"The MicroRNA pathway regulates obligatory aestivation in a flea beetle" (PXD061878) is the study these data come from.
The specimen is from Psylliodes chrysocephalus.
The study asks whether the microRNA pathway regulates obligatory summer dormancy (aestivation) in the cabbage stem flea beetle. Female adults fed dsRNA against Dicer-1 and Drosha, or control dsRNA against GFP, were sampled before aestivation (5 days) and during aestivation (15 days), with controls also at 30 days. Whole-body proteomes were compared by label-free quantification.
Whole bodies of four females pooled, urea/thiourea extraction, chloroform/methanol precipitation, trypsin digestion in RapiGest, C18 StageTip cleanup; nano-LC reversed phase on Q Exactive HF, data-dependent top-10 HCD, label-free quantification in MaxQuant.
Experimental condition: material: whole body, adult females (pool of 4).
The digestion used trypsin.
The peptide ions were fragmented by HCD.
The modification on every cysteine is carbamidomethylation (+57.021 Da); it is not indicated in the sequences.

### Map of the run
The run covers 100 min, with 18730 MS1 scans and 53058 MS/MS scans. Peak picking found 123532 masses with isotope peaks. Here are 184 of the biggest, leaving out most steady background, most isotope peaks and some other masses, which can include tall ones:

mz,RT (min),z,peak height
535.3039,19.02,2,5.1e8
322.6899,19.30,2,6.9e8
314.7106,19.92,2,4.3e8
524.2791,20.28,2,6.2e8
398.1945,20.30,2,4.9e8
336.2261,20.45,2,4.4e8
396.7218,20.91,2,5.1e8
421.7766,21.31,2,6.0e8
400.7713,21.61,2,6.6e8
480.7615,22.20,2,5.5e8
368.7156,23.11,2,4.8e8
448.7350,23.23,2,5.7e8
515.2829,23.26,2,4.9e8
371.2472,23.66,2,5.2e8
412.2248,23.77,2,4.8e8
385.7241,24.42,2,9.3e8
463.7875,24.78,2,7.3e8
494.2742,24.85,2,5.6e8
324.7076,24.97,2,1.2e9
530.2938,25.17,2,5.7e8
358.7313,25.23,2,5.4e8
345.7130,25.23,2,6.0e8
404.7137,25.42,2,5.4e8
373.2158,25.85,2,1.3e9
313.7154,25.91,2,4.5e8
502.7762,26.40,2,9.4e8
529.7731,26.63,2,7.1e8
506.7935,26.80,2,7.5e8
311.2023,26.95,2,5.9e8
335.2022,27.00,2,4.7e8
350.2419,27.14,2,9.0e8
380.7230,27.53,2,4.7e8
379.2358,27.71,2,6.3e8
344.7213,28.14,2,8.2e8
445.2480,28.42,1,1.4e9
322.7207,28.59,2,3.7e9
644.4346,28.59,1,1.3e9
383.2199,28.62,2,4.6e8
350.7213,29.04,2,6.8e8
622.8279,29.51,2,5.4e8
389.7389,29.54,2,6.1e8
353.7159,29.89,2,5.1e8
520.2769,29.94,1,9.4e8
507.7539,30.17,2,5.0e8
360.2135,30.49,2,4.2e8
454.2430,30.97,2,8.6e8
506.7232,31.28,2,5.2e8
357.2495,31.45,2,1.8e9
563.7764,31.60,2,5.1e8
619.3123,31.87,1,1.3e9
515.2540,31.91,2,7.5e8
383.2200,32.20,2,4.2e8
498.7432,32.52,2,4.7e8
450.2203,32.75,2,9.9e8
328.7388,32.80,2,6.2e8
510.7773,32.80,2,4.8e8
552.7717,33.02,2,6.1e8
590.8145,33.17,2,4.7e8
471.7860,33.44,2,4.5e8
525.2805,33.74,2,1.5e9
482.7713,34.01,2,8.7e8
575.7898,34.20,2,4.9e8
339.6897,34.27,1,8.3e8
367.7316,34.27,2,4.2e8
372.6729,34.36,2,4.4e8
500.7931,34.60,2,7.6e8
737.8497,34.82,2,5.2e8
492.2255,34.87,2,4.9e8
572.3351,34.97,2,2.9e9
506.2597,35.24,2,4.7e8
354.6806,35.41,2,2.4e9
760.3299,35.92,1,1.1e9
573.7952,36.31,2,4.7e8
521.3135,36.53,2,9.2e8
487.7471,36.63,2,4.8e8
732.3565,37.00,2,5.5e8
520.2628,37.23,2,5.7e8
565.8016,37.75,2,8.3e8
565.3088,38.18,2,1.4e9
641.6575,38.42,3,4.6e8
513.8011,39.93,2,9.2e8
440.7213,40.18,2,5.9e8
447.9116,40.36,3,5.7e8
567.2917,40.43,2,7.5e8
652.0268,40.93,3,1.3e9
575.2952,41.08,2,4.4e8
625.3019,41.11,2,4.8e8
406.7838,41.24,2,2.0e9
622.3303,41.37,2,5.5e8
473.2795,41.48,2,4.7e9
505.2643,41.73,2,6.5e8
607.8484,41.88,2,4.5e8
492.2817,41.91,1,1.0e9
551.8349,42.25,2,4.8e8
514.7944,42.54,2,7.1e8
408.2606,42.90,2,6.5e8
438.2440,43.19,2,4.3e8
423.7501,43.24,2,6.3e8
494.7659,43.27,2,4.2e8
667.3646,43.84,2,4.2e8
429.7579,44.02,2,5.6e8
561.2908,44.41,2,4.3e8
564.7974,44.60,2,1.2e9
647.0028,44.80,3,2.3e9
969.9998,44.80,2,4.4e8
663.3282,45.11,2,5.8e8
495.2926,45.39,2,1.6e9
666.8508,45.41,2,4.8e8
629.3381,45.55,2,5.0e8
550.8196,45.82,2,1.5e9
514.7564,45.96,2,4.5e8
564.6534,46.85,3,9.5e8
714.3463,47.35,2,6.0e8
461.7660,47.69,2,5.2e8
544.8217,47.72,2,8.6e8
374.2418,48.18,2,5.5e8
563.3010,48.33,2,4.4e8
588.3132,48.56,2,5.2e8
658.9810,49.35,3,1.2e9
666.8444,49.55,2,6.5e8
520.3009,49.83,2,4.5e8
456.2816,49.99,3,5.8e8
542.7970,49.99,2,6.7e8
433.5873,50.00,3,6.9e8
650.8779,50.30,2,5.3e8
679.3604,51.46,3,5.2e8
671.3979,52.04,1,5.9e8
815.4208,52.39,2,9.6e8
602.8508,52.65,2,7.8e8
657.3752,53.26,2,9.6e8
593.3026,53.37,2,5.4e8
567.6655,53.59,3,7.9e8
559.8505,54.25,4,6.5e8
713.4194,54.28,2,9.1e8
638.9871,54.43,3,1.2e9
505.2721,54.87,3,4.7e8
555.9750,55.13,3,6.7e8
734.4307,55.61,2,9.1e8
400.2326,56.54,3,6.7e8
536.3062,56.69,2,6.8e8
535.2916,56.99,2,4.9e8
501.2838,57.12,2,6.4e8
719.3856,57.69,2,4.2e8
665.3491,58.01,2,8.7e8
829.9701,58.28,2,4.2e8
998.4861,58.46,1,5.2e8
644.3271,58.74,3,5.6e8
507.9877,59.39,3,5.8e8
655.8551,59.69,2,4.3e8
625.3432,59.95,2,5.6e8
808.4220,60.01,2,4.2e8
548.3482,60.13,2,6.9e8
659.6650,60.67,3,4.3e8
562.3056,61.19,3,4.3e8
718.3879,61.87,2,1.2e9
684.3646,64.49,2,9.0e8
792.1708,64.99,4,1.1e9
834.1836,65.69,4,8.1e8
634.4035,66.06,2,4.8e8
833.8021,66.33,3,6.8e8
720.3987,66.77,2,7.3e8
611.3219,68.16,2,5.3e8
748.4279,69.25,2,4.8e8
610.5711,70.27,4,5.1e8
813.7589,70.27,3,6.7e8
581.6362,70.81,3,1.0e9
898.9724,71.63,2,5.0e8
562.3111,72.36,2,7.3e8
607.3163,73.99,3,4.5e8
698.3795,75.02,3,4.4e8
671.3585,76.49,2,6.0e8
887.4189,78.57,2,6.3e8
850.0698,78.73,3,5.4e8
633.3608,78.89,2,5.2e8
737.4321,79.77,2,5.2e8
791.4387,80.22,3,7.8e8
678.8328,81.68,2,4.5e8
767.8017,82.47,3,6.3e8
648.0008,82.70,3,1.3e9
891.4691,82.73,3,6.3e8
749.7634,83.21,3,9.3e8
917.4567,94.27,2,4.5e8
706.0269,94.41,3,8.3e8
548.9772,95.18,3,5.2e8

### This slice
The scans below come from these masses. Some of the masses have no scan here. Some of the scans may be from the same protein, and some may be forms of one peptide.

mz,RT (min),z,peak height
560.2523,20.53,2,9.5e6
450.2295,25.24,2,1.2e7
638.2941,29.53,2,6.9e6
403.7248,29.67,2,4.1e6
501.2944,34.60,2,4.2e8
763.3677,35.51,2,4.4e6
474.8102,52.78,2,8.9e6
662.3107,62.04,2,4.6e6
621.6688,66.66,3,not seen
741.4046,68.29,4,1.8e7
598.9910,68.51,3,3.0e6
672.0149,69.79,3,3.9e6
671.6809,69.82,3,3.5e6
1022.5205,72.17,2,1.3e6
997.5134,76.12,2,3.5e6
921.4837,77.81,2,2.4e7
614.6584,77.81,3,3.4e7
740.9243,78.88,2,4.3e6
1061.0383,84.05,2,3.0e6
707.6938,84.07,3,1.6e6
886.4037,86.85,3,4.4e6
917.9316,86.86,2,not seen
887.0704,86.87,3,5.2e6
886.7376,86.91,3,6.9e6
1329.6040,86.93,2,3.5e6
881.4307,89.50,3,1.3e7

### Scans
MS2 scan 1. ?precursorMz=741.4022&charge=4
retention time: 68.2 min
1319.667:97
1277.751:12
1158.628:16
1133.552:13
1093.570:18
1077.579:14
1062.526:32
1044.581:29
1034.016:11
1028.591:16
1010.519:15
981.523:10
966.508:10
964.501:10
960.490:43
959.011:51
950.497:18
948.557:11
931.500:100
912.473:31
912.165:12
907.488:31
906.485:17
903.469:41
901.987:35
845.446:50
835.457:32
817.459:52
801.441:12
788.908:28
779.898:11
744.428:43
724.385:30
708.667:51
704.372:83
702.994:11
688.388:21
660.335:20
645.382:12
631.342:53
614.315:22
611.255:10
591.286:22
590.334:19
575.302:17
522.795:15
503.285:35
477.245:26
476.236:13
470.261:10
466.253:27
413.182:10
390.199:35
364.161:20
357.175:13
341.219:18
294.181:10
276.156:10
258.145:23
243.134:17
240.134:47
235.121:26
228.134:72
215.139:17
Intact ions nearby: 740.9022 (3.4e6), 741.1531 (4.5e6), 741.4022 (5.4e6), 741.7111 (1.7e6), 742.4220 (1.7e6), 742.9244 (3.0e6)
Interpreted peaks: 276.16 [y2 +EK]; 390.20 [y3 +N]; 503.29 [y4 +I]; 631.34 [y5 +Q]; 744.43 [y6 +I]; 907.49 [y7 +Y]; 1093.57 [y8 +W]; 1319.67 [y10 +PE]; 660.34 [y10^2+]; 724.39 [y11^2+ +K]; 788.91 [y12^2+ +E]; 845.45 [y13^2+ +I]; 901.99 [y14^2+ +L]; 959.01 [y15^2+ +N]; 228.13 [b2 +NI]; 591.29 [b5 +PHE]; 704.37 [b6 +I]; 817.46 [b7 +I]; 931.50 [b8 +N]; 466.25 [b8^2+]; 1044.58 [b9 +I]; 522.80 [b9^2+]; 1158.63 [b10 +N]; 258.15 [y2-H2O]; 614.32 [y5-NH3]; 779.90 [y12-H2O^2+]; 950.50 [y15-NH3^2+]; 215.14 [EI-CO internal]; 235.12 [PH internal]; 243.13 [EI internal]; 341.22 [IIN internal]; 357.18 [INE internal]; 364.16 [PHE internal]; 413.18 [PEW internal]; 470.26 [EIIN internal]; 477.25 [IPHE internal]; 590.33 [PHEII internal]
Interpretation: NIPHEIININLIEKPEWYIQINEK as its M+2 isotope
How sure: secure
Next best: nothing close
Source protein: Uncharacterized protein (PSYICH_LOCUS5086, A0A9P0CQY9)

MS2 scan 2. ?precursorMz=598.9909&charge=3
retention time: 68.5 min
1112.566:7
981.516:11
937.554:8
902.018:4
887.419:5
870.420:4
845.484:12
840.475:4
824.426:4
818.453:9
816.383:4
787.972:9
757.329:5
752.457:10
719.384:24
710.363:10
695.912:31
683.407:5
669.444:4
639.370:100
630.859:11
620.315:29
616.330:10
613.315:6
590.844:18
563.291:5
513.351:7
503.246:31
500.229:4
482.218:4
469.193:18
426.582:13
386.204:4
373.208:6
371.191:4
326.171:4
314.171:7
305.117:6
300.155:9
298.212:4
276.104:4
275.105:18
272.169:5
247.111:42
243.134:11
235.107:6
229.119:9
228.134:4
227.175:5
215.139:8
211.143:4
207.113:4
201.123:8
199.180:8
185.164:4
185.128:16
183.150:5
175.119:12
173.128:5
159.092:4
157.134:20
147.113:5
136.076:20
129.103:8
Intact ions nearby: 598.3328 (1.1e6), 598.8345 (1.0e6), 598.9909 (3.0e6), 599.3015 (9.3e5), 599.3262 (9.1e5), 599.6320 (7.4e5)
Interpreted peaks: 175.12 [y1 +R]; 272.17 [y2 +P]; 563.29 [y4 +QY]; 620.32 [y5 +G]; 719.38 [y6 +V]; 818.45 [y7 +V]; 981.52 [y8 +Y]; 1112.57 [y9 +M]; 613.32 [y10^2+ +I]; 185.13 [b2 +AI]; 298.21 [b3 +I]; 683.41 [b7]; 157.13 [a2]; 386.20 [IASN internal]; 136.08 [Imm-Y]
Interpretation: AIIASNIMYVVGQYPR
How sure: secure
Next best: nothing close
Source protein: Exportin-1 (PSYICH_LOCUS2329, A0A9P0G988)

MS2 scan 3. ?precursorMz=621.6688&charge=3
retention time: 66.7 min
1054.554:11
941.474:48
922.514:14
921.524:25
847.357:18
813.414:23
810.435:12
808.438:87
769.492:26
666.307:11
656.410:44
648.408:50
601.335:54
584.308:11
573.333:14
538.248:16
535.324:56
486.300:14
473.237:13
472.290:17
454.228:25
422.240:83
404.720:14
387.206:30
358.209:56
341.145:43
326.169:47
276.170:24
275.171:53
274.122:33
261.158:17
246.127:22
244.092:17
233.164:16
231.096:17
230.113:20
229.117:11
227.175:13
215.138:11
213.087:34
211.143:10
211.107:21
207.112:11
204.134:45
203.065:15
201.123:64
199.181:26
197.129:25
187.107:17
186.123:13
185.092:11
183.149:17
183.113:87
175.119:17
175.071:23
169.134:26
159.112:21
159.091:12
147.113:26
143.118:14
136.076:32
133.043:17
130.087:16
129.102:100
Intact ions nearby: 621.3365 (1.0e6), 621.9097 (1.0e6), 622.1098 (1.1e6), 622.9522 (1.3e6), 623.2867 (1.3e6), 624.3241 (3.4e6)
Interpreted peaks: 147.11 [y1 +K]; 204.13 [y2 +G]; 275.17 [y3 +A]; 422.24 [y4 +F]; 535.32 [y5 +I]; 648.41 [y6 +L]; 808.44 [y7 +C]; 404.72 [y7^2+]; 921.52 [y8 +L]; 276.17 [b2 +KF]; 472.29 [b4 +PV]; 601.34 [b5 +E]; 813.41 [b7 +PD]; 941.47 [b8 +Q]; 1054.55 [b9 +L]; 129.10 [y1-H2O]; 130.09 [y1-NH3]; 186.12 [y2-H2O]; 187.11 [y2-NH3]; 584.31 [b5-NH3]; 326.17 [PVE internal]; 341.15 [PDQ internal]; 387.21 [LCL internal]; 454.23 [PDQL internal]; 473.24 [FPVE internal]; 538.25 [PVEPD internal]; 666.31 [PVEPDQ internal]; 133.04 [Imm-C(cam)]
Interpretation: KFPVEPDQLCLIFAGK as its M+1 isotope
How sure: secure
Next best: nothing close
Source protein: Ubiquilin-like protein (PSYICH_LOCUS4420, A0A9P0GA81)

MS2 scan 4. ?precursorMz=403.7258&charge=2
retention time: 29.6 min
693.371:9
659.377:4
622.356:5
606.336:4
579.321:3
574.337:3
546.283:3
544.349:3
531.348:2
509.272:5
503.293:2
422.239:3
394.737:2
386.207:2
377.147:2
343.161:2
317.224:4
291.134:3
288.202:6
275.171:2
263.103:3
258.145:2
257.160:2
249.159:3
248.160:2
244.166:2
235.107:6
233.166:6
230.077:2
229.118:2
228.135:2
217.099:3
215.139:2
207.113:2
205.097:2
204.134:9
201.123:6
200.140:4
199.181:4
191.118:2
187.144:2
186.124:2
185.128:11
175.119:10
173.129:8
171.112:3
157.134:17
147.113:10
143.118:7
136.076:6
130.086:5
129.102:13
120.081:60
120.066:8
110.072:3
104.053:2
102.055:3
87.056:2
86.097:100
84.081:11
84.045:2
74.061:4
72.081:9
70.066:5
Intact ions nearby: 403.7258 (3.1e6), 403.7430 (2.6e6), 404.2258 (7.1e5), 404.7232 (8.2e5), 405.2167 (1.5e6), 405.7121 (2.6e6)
Interpreted peaks: 147.11 [y1 +K]; 204.13 [y2 +G]; 317.22 [y3 +L]; 544.35 [y5 +NI]; 659.38 [y6 +D]; 263.10 [b2 +FD]; 377.15 [b3 +N]; 129.10 [y1-H2O]; 130.09 [y1-NH3]; 186.12 [y2-H2O]; 235.11 [a2]; 143.12 [LG-CO internal]; 171.11 [LG internal]; 200.14 [NI-CO internal]; 228.14 [NI internal]; 230.08 [DN internal]; 343.16 [DNI internal]; 84.08 [Imm-K-NH3]; 86.10 [Imm-L/I]; 87.06 [Imm-N]; 120.08 [Imm-F]
Interpretation: FDNILGK
How sure: secure
Next best: nothing close
Source protein: Ubiquitin conjugation factor E4 A (PSYICH_LOCUS6735, A0A9P0CTU7)

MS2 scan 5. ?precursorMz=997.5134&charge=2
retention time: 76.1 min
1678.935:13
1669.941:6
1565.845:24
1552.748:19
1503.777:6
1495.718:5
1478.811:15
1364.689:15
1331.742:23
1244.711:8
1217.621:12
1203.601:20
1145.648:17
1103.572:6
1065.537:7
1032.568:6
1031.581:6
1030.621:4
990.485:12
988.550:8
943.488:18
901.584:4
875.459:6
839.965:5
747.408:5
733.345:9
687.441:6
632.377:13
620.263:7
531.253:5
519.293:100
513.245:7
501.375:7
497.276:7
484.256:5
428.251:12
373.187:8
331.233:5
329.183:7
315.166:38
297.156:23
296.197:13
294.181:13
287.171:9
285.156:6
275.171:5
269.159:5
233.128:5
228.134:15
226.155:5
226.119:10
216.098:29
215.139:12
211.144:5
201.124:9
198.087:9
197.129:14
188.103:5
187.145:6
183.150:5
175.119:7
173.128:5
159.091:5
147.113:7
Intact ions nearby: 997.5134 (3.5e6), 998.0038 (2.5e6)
Interpreted peaks: 147.11 [y1 +K]; 294.18 [y2 +F]; 519.29 [y4 +PQ]; 632.38 [y5 +I]; 747.41 [y6 +D]; 875.46 [y7 +Q]; 990.49 [y8 +D]; 1103.57 [y9 +L]; 1217.62 [y10 +N]; 1364.69 [y11 +F]; 1495.72 [y12 +M]; 1552.75 [y13 +G]; 215.14 [b2 +IT]; 197.13 [b2-H2O]; 296.20 [b3-H2O]; 187.15 [a2]; 285.16 [VQG internal]; 329.18 [TVQ internal]; 373.19 [PQF internal]
Interpretation: ITVQGMFNLDQDIPQFK
How sure: probable
Next best: nothing close
Source protein: Exportin-1 (PSYICH_LOCUS2329, A0A9P0G988)

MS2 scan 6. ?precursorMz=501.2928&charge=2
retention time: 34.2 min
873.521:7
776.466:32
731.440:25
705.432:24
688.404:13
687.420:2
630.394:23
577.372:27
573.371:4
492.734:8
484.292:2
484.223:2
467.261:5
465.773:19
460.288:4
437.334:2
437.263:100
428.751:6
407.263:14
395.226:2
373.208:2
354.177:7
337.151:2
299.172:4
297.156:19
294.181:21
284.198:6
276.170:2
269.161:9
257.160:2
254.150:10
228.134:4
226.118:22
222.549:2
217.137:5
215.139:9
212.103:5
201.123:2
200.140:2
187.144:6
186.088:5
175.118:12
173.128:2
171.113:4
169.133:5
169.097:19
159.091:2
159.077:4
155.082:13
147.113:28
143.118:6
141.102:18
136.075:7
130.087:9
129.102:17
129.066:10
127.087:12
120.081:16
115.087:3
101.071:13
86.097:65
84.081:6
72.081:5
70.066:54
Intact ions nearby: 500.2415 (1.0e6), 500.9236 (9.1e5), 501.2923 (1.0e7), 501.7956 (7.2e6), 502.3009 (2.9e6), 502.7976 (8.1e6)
Interpreted peaks: 147.11 [y1 +K]; 294.18 [y2 +F]; 407.26 [y3 +L]; 577.37 [y5 +GI]; 705.43 [y6 +Q]; 776.47 [y7 +A]; 873.52 [y8 +P]; 437.26 [y8^2+]; 465.77 [y9^2+ +G]; 129.07 [b2 +AG]; 226.12 [b3 +P]; 297.16 [b4 +A]; 129.10 [y1-H2O]; 130.09 [y1-NH3]; 276.17 [y2-H2O]; 688.40 [y6-NH3]; 428.75 [y8-NH3^2+]; 101.07 [a2]; 269.16 [a4]; 127.09 [GP-CO internal]; 141.10 [PA-CO internal]; 143.12 [GI-CO internal]; 155.08 [GP internal]; 169.10 [PA internal]; 171.11 [GI internal]; 186.09 [QG internal]; 284.20 [GIL internal]; 299.17 [QGI internal]; 354.18 [GPAQ internal]; 467.26 [PAQGI internal]; 70.07 [Imm-P]; 84.08 [Imm-K-NH3]; 86.10 [Imm-L/I]; 120.08 [Imm-F]
Interpretation: AGPAQGILFK
How sure: secure
Next best: nothing close
Source protein: Uncharacterized protein (PSYICH_LOCUS5086, A0A9P0CQY9)

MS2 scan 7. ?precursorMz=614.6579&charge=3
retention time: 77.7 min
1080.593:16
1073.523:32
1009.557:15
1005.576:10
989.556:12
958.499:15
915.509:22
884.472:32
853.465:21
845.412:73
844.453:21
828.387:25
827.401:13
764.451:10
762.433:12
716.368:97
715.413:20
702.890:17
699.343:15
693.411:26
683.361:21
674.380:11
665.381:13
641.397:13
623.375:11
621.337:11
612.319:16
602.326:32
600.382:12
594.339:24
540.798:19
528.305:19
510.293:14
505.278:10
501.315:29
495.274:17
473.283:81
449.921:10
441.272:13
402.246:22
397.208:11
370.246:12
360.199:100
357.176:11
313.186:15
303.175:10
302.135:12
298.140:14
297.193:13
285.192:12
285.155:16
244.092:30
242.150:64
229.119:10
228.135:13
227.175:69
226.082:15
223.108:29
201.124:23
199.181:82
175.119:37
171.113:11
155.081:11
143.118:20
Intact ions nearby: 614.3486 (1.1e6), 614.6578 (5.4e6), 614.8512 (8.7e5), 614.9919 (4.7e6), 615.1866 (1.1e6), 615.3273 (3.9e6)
Interpreted peaks: 175.12 [y1 +R]; 303.18 [y2 +Q]; 360.20 [y3 +G]; 473.28 [y4 +L]; 602.33 [y5 +E]; 716.37 [y6 +N]; 845.41 [y7 +E]; 958.50 [y8 +L]; 1073.52 [y9 +D]; 227.18 [b2 +LL]; 441.27 [b4 +VD]; 528.31 [b5 +S]; 884.47 [b8 +LQD]; 699.34 [y6-NH3]; 827.40 [y7-H2O]; 828.39 [y7-NH3]; 510.29 [b5-H2O]; 623.38 [b6-H2O]; 199.18 [a2]; 143.12 [LG-CO internal]; 171.11 [LG internal]; 201.12 [SL internal]; 229.12 [DL internal]; 242.15 [LQ internal]; 244.09 [QD internal]; 302.14 [VDS internal]; 357.18 [LQD internal]
Interpretation: LLVDSLQDLENELGQR
How sure: secure
Next best: nothing close
Source protein: Uncharacterized protein (PSYICH_LOCUS5086, A0A9P0CQY9)

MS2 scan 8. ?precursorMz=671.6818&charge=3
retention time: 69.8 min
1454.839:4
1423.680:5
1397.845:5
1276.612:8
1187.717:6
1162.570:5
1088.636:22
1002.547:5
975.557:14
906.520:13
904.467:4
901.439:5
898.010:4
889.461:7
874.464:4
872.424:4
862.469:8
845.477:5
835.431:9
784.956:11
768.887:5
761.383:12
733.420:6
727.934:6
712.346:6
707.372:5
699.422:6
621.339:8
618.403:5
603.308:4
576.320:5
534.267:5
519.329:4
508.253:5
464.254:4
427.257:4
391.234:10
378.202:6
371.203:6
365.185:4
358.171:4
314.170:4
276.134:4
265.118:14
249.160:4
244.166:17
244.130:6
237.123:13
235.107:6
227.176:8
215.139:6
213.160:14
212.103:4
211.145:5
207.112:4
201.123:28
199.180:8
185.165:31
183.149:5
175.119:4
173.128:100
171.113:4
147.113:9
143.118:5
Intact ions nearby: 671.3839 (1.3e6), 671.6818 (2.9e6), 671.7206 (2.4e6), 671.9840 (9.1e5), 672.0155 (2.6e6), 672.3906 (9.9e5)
Interpreted peaks: 147.11 [y1 +K]; 371.20 [y3 +SH]; 534.27 [y4 +Y]; 889.46 [y7 +QNL]; 1002.55 [y8 +L]; 1162.57 [y9 +C]; 1276.61 [y10 +N]; 1423.68 [y11 +F]; 712.35 [y11^2+]; 768.89 [y12^2+ +L]; 213.16 [b2 +VI]; 872.42 [y7-NH3]; 185.17 [a2]; 378.20 [ITY internal]
Interpretation: VITYLFNCLQNLYSHK
How sure: secure
Next best: nothing close
Source protein: Ubiquitin conjugation factor E4 A (PSYICH_LOCUS6735, A0A9P0CTU7)
Probably co-isolated: TVSGVNGPLVILEDVKFPK [z=3] - 201.12 [b2]; 244.17 [y2]; 391.23 [y3]; 519.33 [y4]; 618.40 [y5]; 862.47 [y7]; 975.56 [y8]; 1088.64 [y9]; 1397.85 [y12]

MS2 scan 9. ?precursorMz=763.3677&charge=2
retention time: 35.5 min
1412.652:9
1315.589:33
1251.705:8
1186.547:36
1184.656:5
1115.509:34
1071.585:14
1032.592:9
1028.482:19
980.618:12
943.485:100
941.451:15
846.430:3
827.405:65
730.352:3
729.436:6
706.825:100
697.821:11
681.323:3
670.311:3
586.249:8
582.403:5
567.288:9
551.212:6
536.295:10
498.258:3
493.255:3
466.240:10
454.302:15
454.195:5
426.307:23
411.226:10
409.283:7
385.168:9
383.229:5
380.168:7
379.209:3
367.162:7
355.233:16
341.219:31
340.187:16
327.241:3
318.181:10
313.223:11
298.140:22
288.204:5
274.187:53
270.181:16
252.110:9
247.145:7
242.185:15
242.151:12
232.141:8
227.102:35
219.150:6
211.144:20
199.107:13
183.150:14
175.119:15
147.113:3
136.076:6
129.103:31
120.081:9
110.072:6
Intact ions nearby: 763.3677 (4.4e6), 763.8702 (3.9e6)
Interpreted peaks: 175.12 [y1 +R]; 232.14 [y2 +G]; 379.21 [y3 +F]; 466.24 [y4 +S]; 567.29 [y5 +T]; 730.35 [y6 +Y]; 827.41 [y7 +P]; 941.45 [y8 +N]; 1028.48 [y9 +S]; 1115.51 [y10 +S]; 1186.55 [y11 +A]; 1315.59 [y12 +E]; 1412.65 [y13 +P]; 706.83 [y13^2+]; 211.14 [b2 +IP]; 340.19 [b3 +E]; 411.23 [b4 +A]; 498.26 [b5 +S]; 697.82 [y13-H2O^2+]; 681.32 [b7-H2O]; 183.15 [a2]; 383.23 [a4]; 199.11 [PE-CO internal]; 227.10 [PE internal]; 298.14 [PEA internal]; 586.25 [PEASSN internal]; 120.08 [Imm-F]; 136.08 [Imm-Y]
Interpretation: IPEASSNPYTSFGR
How sure: secure
Next best: nothing close
Source protein: Ubiquilin-like protein (PSYICH_LOCUS4420, A0A9P0GA81)

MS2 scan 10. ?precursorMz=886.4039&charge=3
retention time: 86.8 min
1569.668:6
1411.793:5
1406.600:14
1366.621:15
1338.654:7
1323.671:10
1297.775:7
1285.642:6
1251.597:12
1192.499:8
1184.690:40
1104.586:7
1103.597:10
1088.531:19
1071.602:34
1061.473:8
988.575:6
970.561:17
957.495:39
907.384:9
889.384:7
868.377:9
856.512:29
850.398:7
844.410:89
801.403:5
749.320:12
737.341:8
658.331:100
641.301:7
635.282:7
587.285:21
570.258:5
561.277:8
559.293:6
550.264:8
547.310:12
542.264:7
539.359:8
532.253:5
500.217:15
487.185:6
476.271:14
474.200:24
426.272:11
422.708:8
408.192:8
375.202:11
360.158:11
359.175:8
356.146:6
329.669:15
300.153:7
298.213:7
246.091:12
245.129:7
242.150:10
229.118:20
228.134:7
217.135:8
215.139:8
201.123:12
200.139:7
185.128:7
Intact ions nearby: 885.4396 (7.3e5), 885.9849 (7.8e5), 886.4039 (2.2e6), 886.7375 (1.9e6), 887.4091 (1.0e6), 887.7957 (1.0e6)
Interpreted peaks: 375.20 [y3 +AER]; 561.28 [y4 +W]; 658.33 [y5 +P]; 329.67 [y5^2+]; 844.41 [y6 +W]; 422.71 [y6^2+]; 957.50 [y7 +I]; 1088.53 [y8 +M]; 1251.60 [y9 +Y]; 1366.62 [y10 +D]; 550.26 [b5]; 907.38 [b9]; 1061.47 [b11 +PG]; 1192.50 [b12 +M]; 1406.60 [b14 +VD]; 1569.67 [b15 +Y]; 641.30 [y5-NH3]; 532.25 [b5-H2O]; 889.38 [b9-H2O]; 228.13 [a3]; 217.14 [PF-CO internal]; 245.13 [PF internal]; 408.19 [YMI internal]; 500.22 [PGMVD internal]; 635.28 [PFFGGE internal]
Interpretation: GTPFFGGENPGMVDYMIWPWAER
How sure: secure
Next best: nothing close
Source protein: Uncharacterized protein (PSYICH_LOCUS5086, A0A9P0CQY9)
Probably co-isolated: DLMNILTNPVISEIAK [z=2] - 229.12 [b2]; 360.16 [b3]; 474.20 [b4]; 547.31 [y5]; 587.29 [b5]; 856.51 [y8]; 970.56 [y9]; 1071.60 [y10]; 1184.69 [y11]; 1297.78 [y12]

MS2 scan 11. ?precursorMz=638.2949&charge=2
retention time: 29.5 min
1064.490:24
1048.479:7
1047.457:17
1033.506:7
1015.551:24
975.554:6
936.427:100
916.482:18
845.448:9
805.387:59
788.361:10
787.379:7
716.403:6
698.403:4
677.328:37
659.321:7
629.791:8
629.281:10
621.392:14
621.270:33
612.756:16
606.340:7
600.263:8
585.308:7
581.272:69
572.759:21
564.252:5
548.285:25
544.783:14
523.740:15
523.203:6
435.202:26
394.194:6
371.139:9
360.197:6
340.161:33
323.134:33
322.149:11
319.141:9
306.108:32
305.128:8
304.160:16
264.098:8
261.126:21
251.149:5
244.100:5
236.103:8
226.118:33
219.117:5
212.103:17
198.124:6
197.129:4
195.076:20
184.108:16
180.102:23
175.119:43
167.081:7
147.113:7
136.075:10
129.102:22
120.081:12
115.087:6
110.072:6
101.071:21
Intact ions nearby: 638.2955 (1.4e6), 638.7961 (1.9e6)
Interpreted peaks: 175.12 [y1 +R]; 304.16 [y2 +E]; 435.20 [y3 +M]; 548.29 [y4 +L]; 677.33 [y5 +E]; 805.39 [y6 +Q]; 936.43 [y7 +M]; 1064.49 [y8 +Q]; 581.27 [y9^2+ +P]; 212.10 [b2 +NP]; 340.16 [b3 +Q]; 659.32 [y5-H2O]; 787.38 [y6-H2O]; 788.36 [y6-NH3]; 394.19 [y6-H2O^2+]; 1047.46 [y8-NH3]; 523.74 [y8-H2O^2+]; 572.76 [y9-NH3^2+]; 195.08 [b2-NH3]; 322.15 [b3-H2O]; 323.13 [b3-NH3]; 184.11 [a2]; 198.12 [PQ-CO internal]; 226.12 [PQ internal]; 101.07 [Imm-Q]
Interpretation: NPQMQELMER
How sure: secure
Next best: nothing close
Source protein: Ubiquilin-like protein (PSYICH_LOCUS4420, A0A9P0GA81)

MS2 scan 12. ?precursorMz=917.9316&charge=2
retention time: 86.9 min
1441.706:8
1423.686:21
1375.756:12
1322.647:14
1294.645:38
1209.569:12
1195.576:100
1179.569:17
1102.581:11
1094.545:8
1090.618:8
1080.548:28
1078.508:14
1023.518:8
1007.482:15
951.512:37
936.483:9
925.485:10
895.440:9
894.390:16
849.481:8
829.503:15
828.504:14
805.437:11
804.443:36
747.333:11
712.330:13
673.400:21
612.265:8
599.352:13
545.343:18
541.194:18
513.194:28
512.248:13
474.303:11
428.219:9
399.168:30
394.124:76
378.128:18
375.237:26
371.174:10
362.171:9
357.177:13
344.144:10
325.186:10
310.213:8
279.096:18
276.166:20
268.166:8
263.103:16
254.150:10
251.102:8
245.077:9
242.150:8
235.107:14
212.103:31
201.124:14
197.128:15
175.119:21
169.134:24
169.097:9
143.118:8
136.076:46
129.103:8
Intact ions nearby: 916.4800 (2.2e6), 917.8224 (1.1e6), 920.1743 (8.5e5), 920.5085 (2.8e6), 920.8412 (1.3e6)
Interpreted peaks: 175.12 [y1 +R]; 747.33 [y6]; 894.39 [y7 +F]; 1007.48 [y8 +L]; 1078.51 [y9 +A]; 1179.57 [y10 +T]; 1423.69 [y12 +PF]
Interpretation: [Acetyl]-SAPNPFTALFENEEAR
How sure: probable
Next best: nothing close
Source protein: Ubiquitin conjugation factor E4 A (PSYICH_LOCUS6735, A0A9P0CTU7)

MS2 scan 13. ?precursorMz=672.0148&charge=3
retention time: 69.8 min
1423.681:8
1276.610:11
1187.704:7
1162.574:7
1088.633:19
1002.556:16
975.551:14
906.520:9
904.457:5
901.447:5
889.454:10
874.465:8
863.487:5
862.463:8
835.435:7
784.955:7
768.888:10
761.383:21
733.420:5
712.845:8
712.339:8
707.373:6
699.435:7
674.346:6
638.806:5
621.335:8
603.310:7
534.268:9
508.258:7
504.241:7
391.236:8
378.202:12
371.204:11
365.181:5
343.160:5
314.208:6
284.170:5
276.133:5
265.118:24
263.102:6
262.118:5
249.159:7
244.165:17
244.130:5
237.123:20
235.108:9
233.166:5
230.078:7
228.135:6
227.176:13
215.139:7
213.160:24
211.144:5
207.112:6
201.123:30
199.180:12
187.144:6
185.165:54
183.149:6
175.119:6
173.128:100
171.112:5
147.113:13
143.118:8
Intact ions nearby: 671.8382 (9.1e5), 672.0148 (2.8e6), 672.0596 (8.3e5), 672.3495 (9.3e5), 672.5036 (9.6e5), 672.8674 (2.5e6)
Interpreted peaks: 147.11 [y1 +K]; 284.17 [y2 +H]; 371.20 [y3 +S]; 534.27 [y4 +Y]; 889.45 [y7 +QNL]; 1162.57 [y9 +CL]; 1276.61 [y10 +N]; 638.81 [y10^2+]; 1423.68 [y11 +F]; 712.34 [y11^2+]; 768.89 [y12^2+ +L]; 213.16 [b2 +VI]; 314.21 [b3 +T]; 185.17 [a2]; 378.20 [ITY internal]; 712.85 [y11^2+ 13C]
Interpretation: VITYLFNCLQNLYSHK as its M+1 isotope
How sure: secure
Next best: nothing close
Source protein: Ubiquitin conjugation factor E4 A (PSYICH_LOCUS6735, A0A9P0CTU7)

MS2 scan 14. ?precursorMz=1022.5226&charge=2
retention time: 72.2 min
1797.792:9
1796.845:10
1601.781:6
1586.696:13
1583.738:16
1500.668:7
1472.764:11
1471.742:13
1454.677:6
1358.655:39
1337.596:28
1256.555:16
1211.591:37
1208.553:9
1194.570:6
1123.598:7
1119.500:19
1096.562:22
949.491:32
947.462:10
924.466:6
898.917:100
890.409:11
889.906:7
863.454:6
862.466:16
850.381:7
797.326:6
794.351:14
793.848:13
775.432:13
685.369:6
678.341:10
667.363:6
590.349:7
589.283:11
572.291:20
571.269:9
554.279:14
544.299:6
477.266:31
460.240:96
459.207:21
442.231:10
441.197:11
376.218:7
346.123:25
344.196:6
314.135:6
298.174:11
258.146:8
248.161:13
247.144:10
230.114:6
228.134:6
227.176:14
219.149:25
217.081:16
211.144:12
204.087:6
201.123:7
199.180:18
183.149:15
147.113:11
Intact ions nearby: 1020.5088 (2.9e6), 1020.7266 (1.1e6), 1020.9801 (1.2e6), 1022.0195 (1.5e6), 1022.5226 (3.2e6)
Interpreted peaks: 147.11 [y1 +K]; 248.16 [y2 +T]; 376.22 [y3 +Q]; 477.27 [y4 +T]; 590.35 [y5 +I]; 775.43 [y7 +GQ]; 862.47 [y8 +S]; 949.49 [y9 +S]; 1096.56 [y10 +F]; 1211.59 [y11 +D]; 1358.66 [y12 +F]; 1471.74 [y13 +L]; 227.18 [b2 +LL]; 572.29 [b5 +SEE]; 685.37 [b6 +L]; 947.46 [b8 +FD]; 460.24 [y4-NH3]; 1194.57 [y11-NH3]; 1583.74 [y14-NH3]; 554.28 [b5-H2O]; 667.36 [b6-H2O]; 199.18 [a2]; 544.30 [a5]; 201.12 [LS internal]; 217.08 [SE internal]; 230.11 [TQ internal]; 346.12 [SEE internal]; 459.21 [LSEE internal]
Interpretation: LLSEELFDFSSGQITQTK as its M+1 isotope
How sure: secure
Next best: nothing close
Source protein: Exportin-1 (PSYICH_LOCUS2329, A0A9P0G988)

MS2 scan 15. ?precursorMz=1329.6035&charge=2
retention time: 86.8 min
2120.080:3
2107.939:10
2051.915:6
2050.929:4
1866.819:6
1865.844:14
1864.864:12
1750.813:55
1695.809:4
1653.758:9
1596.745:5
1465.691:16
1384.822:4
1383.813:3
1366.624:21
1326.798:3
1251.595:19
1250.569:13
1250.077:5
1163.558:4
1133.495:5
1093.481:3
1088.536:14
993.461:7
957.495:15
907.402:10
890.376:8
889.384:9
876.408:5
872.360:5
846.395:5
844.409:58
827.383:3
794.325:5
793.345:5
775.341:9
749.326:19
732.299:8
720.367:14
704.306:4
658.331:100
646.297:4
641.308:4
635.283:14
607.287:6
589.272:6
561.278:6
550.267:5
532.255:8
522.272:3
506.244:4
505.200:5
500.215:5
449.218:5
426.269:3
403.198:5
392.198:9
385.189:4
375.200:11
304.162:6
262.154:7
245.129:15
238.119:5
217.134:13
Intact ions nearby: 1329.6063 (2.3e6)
Interpreted peaks: 304.16 [y2 +ER]; 375.20 [y3 +A]; 561.28 [y4 +W]; 658.33 [y5 +P]; 844.41 [y6 +W]; 957.50 [y7 +I]; 1088.54 [y8 +M]; 1251.60 [y9 +Y]; 1366.62 [y10 +D]; 1465.69 [y11 +V]; 1596.75 [y12 +M]; 1653.76 [y13 +G]; 827.38 [y13^2+]; 1750.81 [y14 +P]; 1864.86 [y15 +N]; 2050.93 [y17 +GE]; 2107.94 [y18 +G]; 1250.08 [y21^2+ +PFF]; 403.20 [b4]; 550.27 [b5 +F]; 607.29 [b6 +G]; 793.35 [b8 +GE]; 907.40 [b9 +N]; 641.31 [y5-NH3]; 238.12 [b3-H2O]; 385.19 [b4-H2O]; 532.26 [b5-H2O]; 589.27 [b6-H2O]; 646.30 [b7-H2O]; 775.34 [b8-H2O]; 889.38 [b9-H2O]; 890.38 [b9-NH3]; 522.27 [a5]; 217.13 [PF-CO internal]; 245.13 [PF internal]; 392.20 [PFF internal]; 449.22 [PFFG internal]; 500.22 [PGMVD internal]; 506.24 [PFFGG internal]; 635.28 [PFFGGE internal]; 1250.57 [y21^2+ 13C]
Interpretation: GTPFFGGENPGMVDYMIWPWAER as its M+1 isotope
How sure: secure
Next best: nothing close
Source protein: Uncharacterized protein (PSYICH_LOCUS5086, A0A9P0CQY9)

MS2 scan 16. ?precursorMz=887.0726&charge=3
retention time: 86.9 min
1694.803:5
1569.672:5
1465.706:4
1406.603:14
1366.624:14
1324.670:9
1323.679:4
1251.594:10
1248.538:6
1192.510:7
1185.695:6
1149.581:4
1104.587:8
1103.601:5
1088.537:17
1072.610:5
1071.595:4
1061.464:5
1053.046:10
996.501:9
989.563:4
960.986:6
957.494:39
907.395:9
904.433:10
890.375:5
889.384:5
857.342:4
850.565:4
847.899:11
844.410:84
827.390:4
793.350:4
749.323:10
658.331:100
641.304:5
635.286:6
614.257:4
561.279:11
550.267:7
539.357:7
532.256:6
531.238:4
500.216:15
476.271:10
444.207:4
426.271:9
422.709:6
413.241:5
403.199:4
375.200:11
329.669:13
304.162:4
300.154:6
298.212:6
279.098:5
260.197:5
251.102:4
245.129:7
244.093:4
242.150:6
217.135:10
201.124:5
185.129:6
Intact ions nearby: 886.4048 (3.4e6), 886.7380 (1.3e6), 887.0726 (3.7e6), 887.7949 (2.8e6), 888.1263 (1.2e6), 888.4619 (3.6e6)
Interpreted peaks: 304.16 [y2 +ER]; 375.20 [y3 +A]; 561.28 [y4 +W]; 658.33 [y5 +P]; 329.67 [y5^2+]; 844.41 [y6 +W]; 422.71 [y6^2+]; 957.49 [y7 +I]; 1088.54 [y8 +M]; 1251.59 [y9 +Y]; 1366.62 [y10 +D]; 1465.71 [y11 +V]; 403.20 [b4]; 550.27 [b5 +F]; 793.35 [b8 +GGE]; 907.40 [b9 +N]; 1061.46 [b11 +PG]; 1192.51 [b12 +M]; 1406.60 [b14 +VD]; 1569.67 [b15 +Y]; 641.30 [y5-NH3]; 532.26 [b5-H2O]; 889.38 [b9-H2O]; 890.38 [b9-NH3]; 217.14 [PF-CO internal]; 244.09 [EN internal]; 245.13 [PF internal]; 251.10 [DY-CO internal]; 279.10 [DY internal]; 500.22 [PGMVD internal]; 635.29 [PFFGGE internal]
Interpretation: GTPFFGGENPGMVDYMIWPWAER as its M+2 isotope
How sure: secure
Next best: nothing close
Source protein: Uncharacterized protein (PSYICH_LOCUS5086, A0A9P0CQY9)

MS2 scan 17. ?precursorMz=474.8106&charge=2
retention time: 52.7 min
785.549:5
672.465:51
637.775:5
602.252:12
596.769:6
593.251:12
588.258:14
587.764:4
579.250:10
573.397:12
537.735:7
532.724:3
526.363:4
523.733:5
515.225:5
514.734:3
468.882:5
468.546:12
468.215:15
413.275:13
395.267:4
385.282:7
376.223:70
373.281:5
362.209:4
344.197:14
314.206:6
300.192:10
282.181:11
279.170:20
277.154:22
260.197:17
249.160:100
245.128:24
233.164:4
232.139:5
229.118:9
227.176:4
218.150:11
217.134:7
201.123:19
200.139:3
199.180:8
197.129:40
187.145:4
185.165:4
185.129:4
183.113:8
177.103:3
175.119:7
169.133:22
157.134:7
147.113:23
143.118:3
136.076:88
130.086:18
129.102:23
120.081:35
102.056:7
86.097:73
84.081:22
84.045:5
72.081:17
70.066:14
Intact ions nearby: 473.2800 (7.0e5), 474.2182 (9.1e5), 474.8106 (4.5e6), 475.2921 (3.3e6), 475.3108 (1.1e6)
Interpreted peaks: 147.11 [y1 +K]; 260.20 [y2 +I]; 373.28 [y3 +I]; 573.40 [y5 +SL]; 672.47 [y6 +V]; 785.55 [y7 +I]; 277.15 [b2 +YI]; 376.22 [b3 +V]; 129.10 [y1-H2O]; 130.09 [y1-NH3]; 249.16 [a2]; 183.11 [SL-H2O internal]; 199.18 [LI-CO internal]; 201.12 [SL internal]; 227.18 [LI internal]; 282.18 [IVS-H2O internal]; 300.19 [IVS internal]; 314.21 [SLI internal]; 413.28 [IVSL internal]; 72.08 [Imm-V]; 84.08 [Imm-K-NH3]; 86.10 [Imm-L/I]; 136.08 [Imm-Y]
Interpretation: YIVSLIIK
How sure: secure
Next best: nothing close
Source protein: Exportin-1 (PSYICH_LOCUS2329, A0A9P0G988)

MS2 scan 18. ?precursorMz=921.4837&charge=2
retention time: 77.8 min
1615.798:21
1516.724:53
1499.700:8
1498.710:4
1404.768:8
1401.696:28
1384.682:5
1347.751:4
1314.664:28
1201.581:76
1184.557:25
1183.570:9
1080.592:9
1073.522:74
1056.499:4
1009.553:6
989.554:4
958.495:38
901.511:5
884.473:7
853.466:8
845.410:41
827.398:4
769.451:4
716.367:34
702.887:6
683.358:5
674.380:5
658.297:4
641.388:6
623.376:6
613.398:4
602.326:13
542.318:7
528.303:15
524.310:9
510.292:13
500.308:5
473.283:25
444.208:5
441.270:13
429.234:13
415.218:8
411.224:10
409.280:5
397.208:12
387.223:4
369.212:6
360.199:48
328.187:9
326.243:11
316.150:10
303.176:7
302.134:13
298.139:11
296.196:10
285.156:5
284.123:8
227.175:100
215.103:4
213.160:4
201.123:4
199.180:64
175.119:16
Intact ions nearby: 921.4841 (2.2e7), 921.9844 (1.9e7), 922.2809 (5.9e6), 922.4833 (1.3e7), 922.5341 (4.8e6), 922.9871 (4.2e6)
The same neutral mass as scan 7, in a different charge state and at about the same time. The peaks in common include that scan's y2, y3, y4, y5, y6, y7, y8 and y9.
Interpreted peaks: 175.12 [y1 +R]; 303.18 [y2 +Q]; 360.20 [y3 +G]; 473.28 [y4 +L]; 602.33 [y5 +E]; 716.37 [y6 +N]; 845.41 [y7 +E]; 958.50 [y8 +L]; 1073.52 [y9 +D]; 1201.58 [y10 +Q]; 1314.66 [y11 +L]; 1401.70 [y12 +S]; 1516.72 [y13 +D]; 1615.80 [y14 +V]; 227.18 [b2 +LL]; 326.24 [b3 +V]; 441.27 [b4 +D]; 528.30 [b5 +S]; 641.39 [b6 +L]; 769.45 [b7 +Q]; 884.47 [b8 +D]; 827.40 [y7-H2O]; 1056.50 [y9-NH3]; 1183.57 [y10-H2O]; 1184.56 [y10-NH3]; 1384.68 [y12-NH3]; 1498.71 [y13-H2O]; 1499.70 [y13-NH3]; 510.29 [b5-H2O]; 623.38 [b6-H2O]; 199.18 [a2]; 500.31 [a5]; 201.12 [SL internal]; 213.16 [LV internal]; 215.10 [VD internal]; 284.12 [VDS-H2O internal]; 298.14 [DSL-H2O internal]; 302.13 [VDS internal]; 316.15 [DSL internal]; 328.19 [LVD internal]; 415.22 [LVDS internal]; 444.21 [DSLQ internal]
Interpretation: LLVDSLQDLENELGQR
How sure: secure
Next best: nothing close
Source protein: Uncharacterized protein (PSYICH_LOCUS5086, A0A9P0CQY9)

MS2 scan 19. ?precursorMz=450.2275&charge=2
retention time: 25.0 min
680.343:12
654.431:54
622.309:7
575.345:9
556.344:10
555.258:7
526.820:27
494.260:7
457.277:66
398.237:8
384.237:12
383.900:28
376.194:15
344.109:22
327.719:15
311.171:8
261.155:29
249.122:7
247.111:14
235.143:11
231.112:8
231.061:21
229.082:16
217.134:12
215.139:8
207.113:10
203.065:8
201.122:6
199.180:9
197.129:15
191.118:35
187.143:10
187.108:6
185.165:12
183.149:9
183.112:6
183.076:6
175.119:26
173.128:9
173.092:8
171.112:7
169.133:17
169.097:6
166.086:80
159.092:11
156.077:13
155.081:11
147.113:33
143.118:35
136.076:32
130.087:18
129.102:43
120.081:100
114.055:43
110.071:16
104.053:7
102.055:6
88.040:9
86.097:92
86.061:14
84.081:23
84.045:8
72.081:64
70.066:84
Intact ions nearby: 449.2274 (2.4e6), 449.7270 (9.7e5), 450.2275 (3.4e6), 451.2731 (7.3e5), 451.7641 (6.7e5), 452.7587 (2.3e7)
Interpreted peaks: 147.11 [y1 +K]; 261.16 [y2 +N]; 457.28 [y4 +PV]; 556.34 [y5 +V]; 114.06 [b1 +[Acetyl]-A]; 229.08 [b2 +D]; 344.11 [b3 +D]; 129.10 [y1-H2O]; 130.09 [y1-NH3]; 86.06 [a1]; 311.17 [PVN internal]; 70.07 [Imm-P]; 72.08 [Imm-V]; 84.08 [Imm-K-NH3]; 88.04 [Imm-D]
Interpretation: [Acetyl]-ADDVPVNK
How sure: secure
Next best: nothing close
Source protein: Ubiquilin-like protein (PSYICH_LOCUS4420, A0A9P0GA81)

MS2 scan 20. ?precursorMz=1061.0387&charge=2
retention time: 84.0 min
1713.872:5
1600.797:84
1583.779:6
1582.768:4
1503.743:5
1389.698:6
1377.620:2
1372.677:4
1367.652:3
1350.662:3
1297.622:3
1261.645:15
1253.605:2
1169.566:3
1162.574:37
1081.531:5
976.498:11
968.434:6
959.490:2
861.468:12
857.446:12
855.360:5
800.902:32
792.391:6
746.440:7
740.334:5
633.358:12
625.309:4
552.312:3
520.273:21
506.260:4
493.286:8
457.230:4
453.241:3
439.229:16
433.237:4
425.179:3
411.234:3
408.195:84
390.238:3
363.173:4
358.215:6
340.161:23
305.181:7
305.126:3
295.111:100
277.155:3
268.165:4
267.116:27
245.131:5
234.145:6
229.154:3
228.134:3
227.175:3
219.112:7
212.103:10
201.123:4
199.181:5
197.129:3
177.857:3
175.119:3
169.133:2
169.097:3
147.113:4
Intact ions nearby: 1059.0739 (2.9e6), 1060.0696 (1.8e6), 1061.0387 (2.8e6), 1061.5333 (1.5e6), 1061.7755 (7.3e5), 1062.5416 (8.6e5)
Interpreted peaks: 147.11 [y1 +K]; 234.15 [y2 +S]; 305.18 [y3 +A]; 433.24 [y4 +Q]; 520.27 [y5 +S]; 633.36 [y6 +I]; 746.44 [y7 +I]; 861.47 [y8 +D]; 976.50 [y9 +D]; 1162.57 [y10 +W]; 1261.65 [y11 +V]; 1389.70 [y12 +Q]; 1503.74 [y13 +N]; 1600.80 [y14 +P]; 800.90 [y14^2+]; 1713.87 [y15 +L]; 857.45 [y15^2+]; 295.11 [b2 +YM]; 408.20 [b3 +L]; 1372.68 [y12-NH3]; 792.39 [y14-NH3^2+]; 1583.78 [b13-H2O]; 267.12 [a2]; 199.18 [LL-CO internal]; 201.12 [IS internal]; 212.10 [PN internal]; 227.18 [LL internal]; 228.13 [QV internal]; 245.13 [ML internal]; 340.16 [PNQ internal]; 358.22 [MLL internal]; 439.23 [PNQV internal]; 457.23 [DDII internal]; 625.31 [PNQVW internal]; 740.33 [PNQVWD internal]
Interpretation: YMLLPNQVWDDIISQASK
How sure: secure
Next best: nothing close
Source protein: Exportin-1 (PSYICH_LOCUS2329, A0A9P0G988)

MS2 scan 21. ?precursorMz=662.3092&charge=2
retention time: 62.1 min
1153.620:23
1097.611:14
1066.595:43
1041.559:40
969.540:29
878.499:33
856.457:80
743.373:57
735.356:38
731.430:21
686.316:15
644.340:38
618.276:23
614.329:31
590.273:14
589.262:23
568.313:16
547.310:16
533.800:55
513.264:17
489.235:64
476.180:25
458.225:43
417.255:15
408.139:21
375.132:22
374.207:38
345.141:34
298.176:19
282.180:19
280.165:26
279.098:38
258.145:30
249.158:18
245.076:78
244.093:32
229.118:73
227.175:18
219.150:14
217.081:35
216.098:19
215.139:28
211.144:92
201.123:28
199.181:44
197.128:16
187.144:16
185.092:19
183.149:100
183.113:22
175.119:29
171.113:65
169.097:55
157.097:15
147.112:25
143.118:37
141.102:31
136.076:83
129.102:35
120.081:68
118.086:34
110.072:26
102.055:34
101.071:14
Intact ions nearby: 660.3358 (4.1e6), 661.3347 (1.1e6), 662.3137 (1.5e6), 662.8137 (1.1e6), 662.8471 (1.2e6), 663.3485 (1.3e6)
Interpreted peaks: 118.09 [y1 +V]; 735.36 [y6]; 215.14 [b2 +IT]; 458.23 [b4 +NE]; 589.26 [b5 +M]; 686.32 [b6 +P]; 229.12 [y2-H2O]; 197.13 [b2-H2O]; 187.14 [a2]; 102.06 [Imm-E]; 136.08 [Imm-Y]
Interpretation: ITNEMPLYDEV
How sure: secure
Next best: nothing close
Source protein: Uncharacterized protein (PSYICH_LOCUS5086, A0A9P0CQY9)

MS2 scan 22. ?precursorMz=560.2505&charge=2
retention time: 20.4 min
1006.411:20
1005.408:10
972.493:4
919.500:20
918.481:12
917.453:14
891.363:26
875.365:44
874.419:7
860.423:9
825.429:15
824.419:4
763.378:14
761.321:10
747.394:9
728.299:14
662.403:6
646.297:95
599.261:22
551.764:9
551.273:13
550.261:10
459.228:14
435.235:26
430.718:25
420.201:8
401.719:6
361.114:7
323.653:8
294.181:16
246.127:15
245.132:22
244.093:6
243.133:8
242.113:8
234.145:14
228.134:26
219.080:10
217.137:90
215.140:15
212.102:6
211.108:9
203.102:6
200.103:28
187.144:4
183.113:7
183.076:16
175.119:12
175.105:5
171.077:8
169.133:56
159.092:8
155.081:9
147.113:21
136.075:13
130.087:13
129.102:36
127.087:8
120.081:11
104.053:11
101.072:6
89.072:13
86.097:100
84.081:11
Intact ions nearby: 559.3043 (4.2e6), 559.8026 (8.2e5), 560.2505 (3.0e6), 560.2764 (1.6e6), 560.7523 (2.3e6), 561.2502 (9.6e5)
Interpreted peaks: 175.12 [y1 +R]; 420.20 [y3 +NM]; 646.30 [y5 +PE]; 323.65 [y5^2+]; 761.32 [y6 +D]; 875.37 [y7 +N]; 1006.41 [y8 +M]; 245.13 [b2 +IM]; 217.14 [a2]; 86.10 [Imm-L/I]; 104.05 [Imm-M]
Interpretation: IMNDPENMR
How sure: secure
Next best: nothing close
Source protein: Ubiquilin-like protein (PSYICH_LOCUS4420, A0A9P0GA81)
Probably co-isolated: TTGPGGVDPYR [z=2] - 203.10 [b2]; 435.24 [y3]; 550.26 [y4]; 763.38 [y7]; 860.42 [y8]; 917.45 [y9]

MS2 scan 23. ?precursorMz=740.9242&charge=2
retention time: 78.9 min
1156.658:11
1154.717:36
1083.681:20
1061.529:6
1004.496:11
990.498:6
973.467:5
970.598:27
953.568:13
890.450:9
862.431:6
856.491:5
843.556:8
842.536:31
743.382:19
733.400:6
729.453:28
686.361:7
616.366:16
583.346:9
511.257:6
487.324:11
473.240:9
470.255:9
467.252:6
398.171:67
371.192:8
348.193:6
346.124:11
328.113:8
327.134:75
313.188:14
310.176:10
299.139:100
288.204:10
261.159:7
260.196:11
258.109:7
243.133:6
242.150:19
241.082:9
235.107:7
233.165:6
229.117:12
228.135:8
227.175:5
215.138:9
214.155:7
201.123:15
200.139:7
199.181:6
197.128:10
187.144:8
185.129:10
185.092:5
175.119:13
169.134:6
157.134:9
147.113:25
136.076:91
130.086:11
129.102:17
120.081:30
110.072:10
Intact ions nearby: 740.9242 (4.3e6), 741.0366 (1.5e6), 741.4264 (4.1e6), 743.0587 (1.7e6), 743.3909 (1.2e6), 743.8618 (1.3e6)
Interpreted peaks: 147.11 [y1 +K]; 260.20 [y2 +I]; 487.32 [y4 +QV]; 616.37 [y5 +E]; 729.45 [y6 +L]; 842.54 [y7 +I]; 970.60 [y8 +Q]; 1083.68 [y9 +L]; 1154.72 [y10 +A]; 327.13 [b2 +YY]; 398.17 [b3 +A]; 511.26 [b4 +L]; 129.10 [y1-H2O]; 130.09 [y1-NH3]; 953.57 [y8-NH3]; 299.14 [a2]; 157.13 [AL-CO internal]; 185.13 [AL internal]; 199.18 [IL-CO internal]; 200.14 [QV-CO internal]; 214.16 [LQ-CO internal]; 215.14 [LE-CO internal]; 227.18 [IL internal]; 228.14 [QV internal]; 235.11 [YA internal]; 242.15 [LQ internal]; 243.13 [LE internal]; 258.11 [EQ internal]; 313.19 [ALQ internal]; 348.19 [YAL internal]; 371.19 [LEQ internal]; 136.08 [Imm-Y]
Interpretation: YYALQILEQVIK
How sure: secure
Next best: nothing close
Source protein: Exportin-1 (PSYICH_LOCUS2329, A0A9P0G988)

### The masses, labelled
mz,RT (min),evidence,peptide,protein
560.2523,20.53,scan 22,IMNDPENMR,Ubiquilin-like protein (A0A9P0GA81)
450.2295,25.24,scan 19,[Acetyl]-ADDVPVNK,Ubiquilin-like protein (A0A9P0GA81)
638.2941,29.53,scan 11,NPQMQELMER,Ubiquilin-like protein (A0A9P0GA81)
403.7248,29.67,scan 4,FDNILGK,Ubiquitin conjugation factor E4 A (A0A9P0CTU7)
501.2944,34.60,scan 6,AGPAQGILFK,Uncharacterized protein (A0A9P0CQY9)
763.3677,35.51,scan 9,IPEASSNPYTSFGR,Ubiquilin-like protein (A0A9P0GA81)
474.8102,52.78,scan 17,YIVSLIIK,Exportin-1 (A0A9P0G988)
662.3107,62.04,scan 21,ITNEMPLYDEV,Uncharacterized protein (A0A9P0CQY9)
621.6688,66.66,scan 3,KFPVEPDQLCLIFAGK as its M+1 isotope,Ubiquilin-like protein (A0A9P0GA81)
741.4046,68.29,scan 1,NIPHEIININLIEKPEWYIQINEK as its M+2 isotope,Uncharacterized protein (A0A9P0CQY9)
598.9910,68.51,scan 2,AIIASNIMYVVGQYPR,Exportin-1 (A0A9P0G988)
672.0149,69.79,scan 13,VITYLFNCLQNLYSHK as its M+1 isotope,Ubiquitin conjugation factor E4 A (A0A9P0CTU7)
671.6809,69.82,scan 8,VITYLFNCLQNLYSHK,Ubiquitin conjugation factor E4 A (A0A9P0CTU7)
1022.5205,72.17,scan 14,LLSEELFDFSSGQITQTK as its M+1 isotope,Exportin-1 (A0A9P0G988)
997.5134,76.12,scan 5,ITVQGMFNLDQDIPQFK,Exportin-1 (A0A9P0G988)
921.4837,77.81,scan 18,LLVDSLQDLENELGQR,Uncharacterized protein (A0A9P0CQY9)
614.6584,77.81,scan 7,LLVDSLQDLENELGQR,Uncharacterized protein (A0A9P0CQY9)
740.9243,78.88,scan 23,YYALQILEQVIK,Exportin-1 (A0A9P0G988)
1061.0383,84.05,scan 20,YMLLPNQVWDDIISQASK,Exportin-1 (A0A9P0G988)
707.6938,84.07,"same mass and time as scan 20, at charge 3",YMLLPNQVWDDIISQASK,Exportin-1 (A0A9P0G988)
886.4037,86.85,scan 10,GTPFFGGENPGMVDYMIWPWAER,Uncharacterized protein (A0A9P0CQY9)
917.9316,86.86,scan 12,[Acetyl]-SAPNPFTALFENEEAR,Ubiquitin conjugation factor E4 A (A0A9P0CTU7)
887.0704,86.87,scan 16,GTPFFGGENPGMVDYMIWPWAER as its M+2 isotope,Uncharacterized protein (A0A9P0CQY9)
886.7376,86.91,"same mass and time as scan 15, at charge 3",GTPFFGGENPGMVDYMIWPWAER as its M+1 isotope,Uncharacterized protein (A0A9P0CQY9)
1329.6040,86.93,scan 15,GTPFFGGENPGMVDYMIWPWAER as its M+1 isotope,Uncharacterized protein (A0A9P0CQY9)
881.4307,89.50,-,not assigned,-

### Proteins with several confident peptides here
- Scans 1, 6, 7, 10, 15, 16, 18 and 21: 5 peptides of Uncharacterized protein (PSYICH_LOCUS5086, A0A9P0CQY9). These scans cover residues 42-65, 115-124, 141-179 and 233-243 of its 243 residues.
- Scans 2, 5, 14, 17, 20 and 23: 6 peptides of Exportin-1 (PSYICH_LOCUS2329, A0A9P0G988). These scans cover residues 74-85, 102-109, 170-187, 529-544, 648-665 and 986-1002 of its 1061 residues.
- Scans 3, 9, 11, 19 and 22: 5 peptides of Ubiquilin-like protein (PSYICH_LOCUS4420, A0A9P0GA81). These scans cover residues 2-9, 62-77, 118-131, 189-197 and 203-212 of its 571 residues.
- Scans 4, 8, 12 and 13: 3 peptides of Ubiquitin conjugation factor E4 A (PSYICH_LOCUS6735, A0A9P0CTU7). These scans cover residues 2-17, 95-110 and 774-780 of its 991 residues.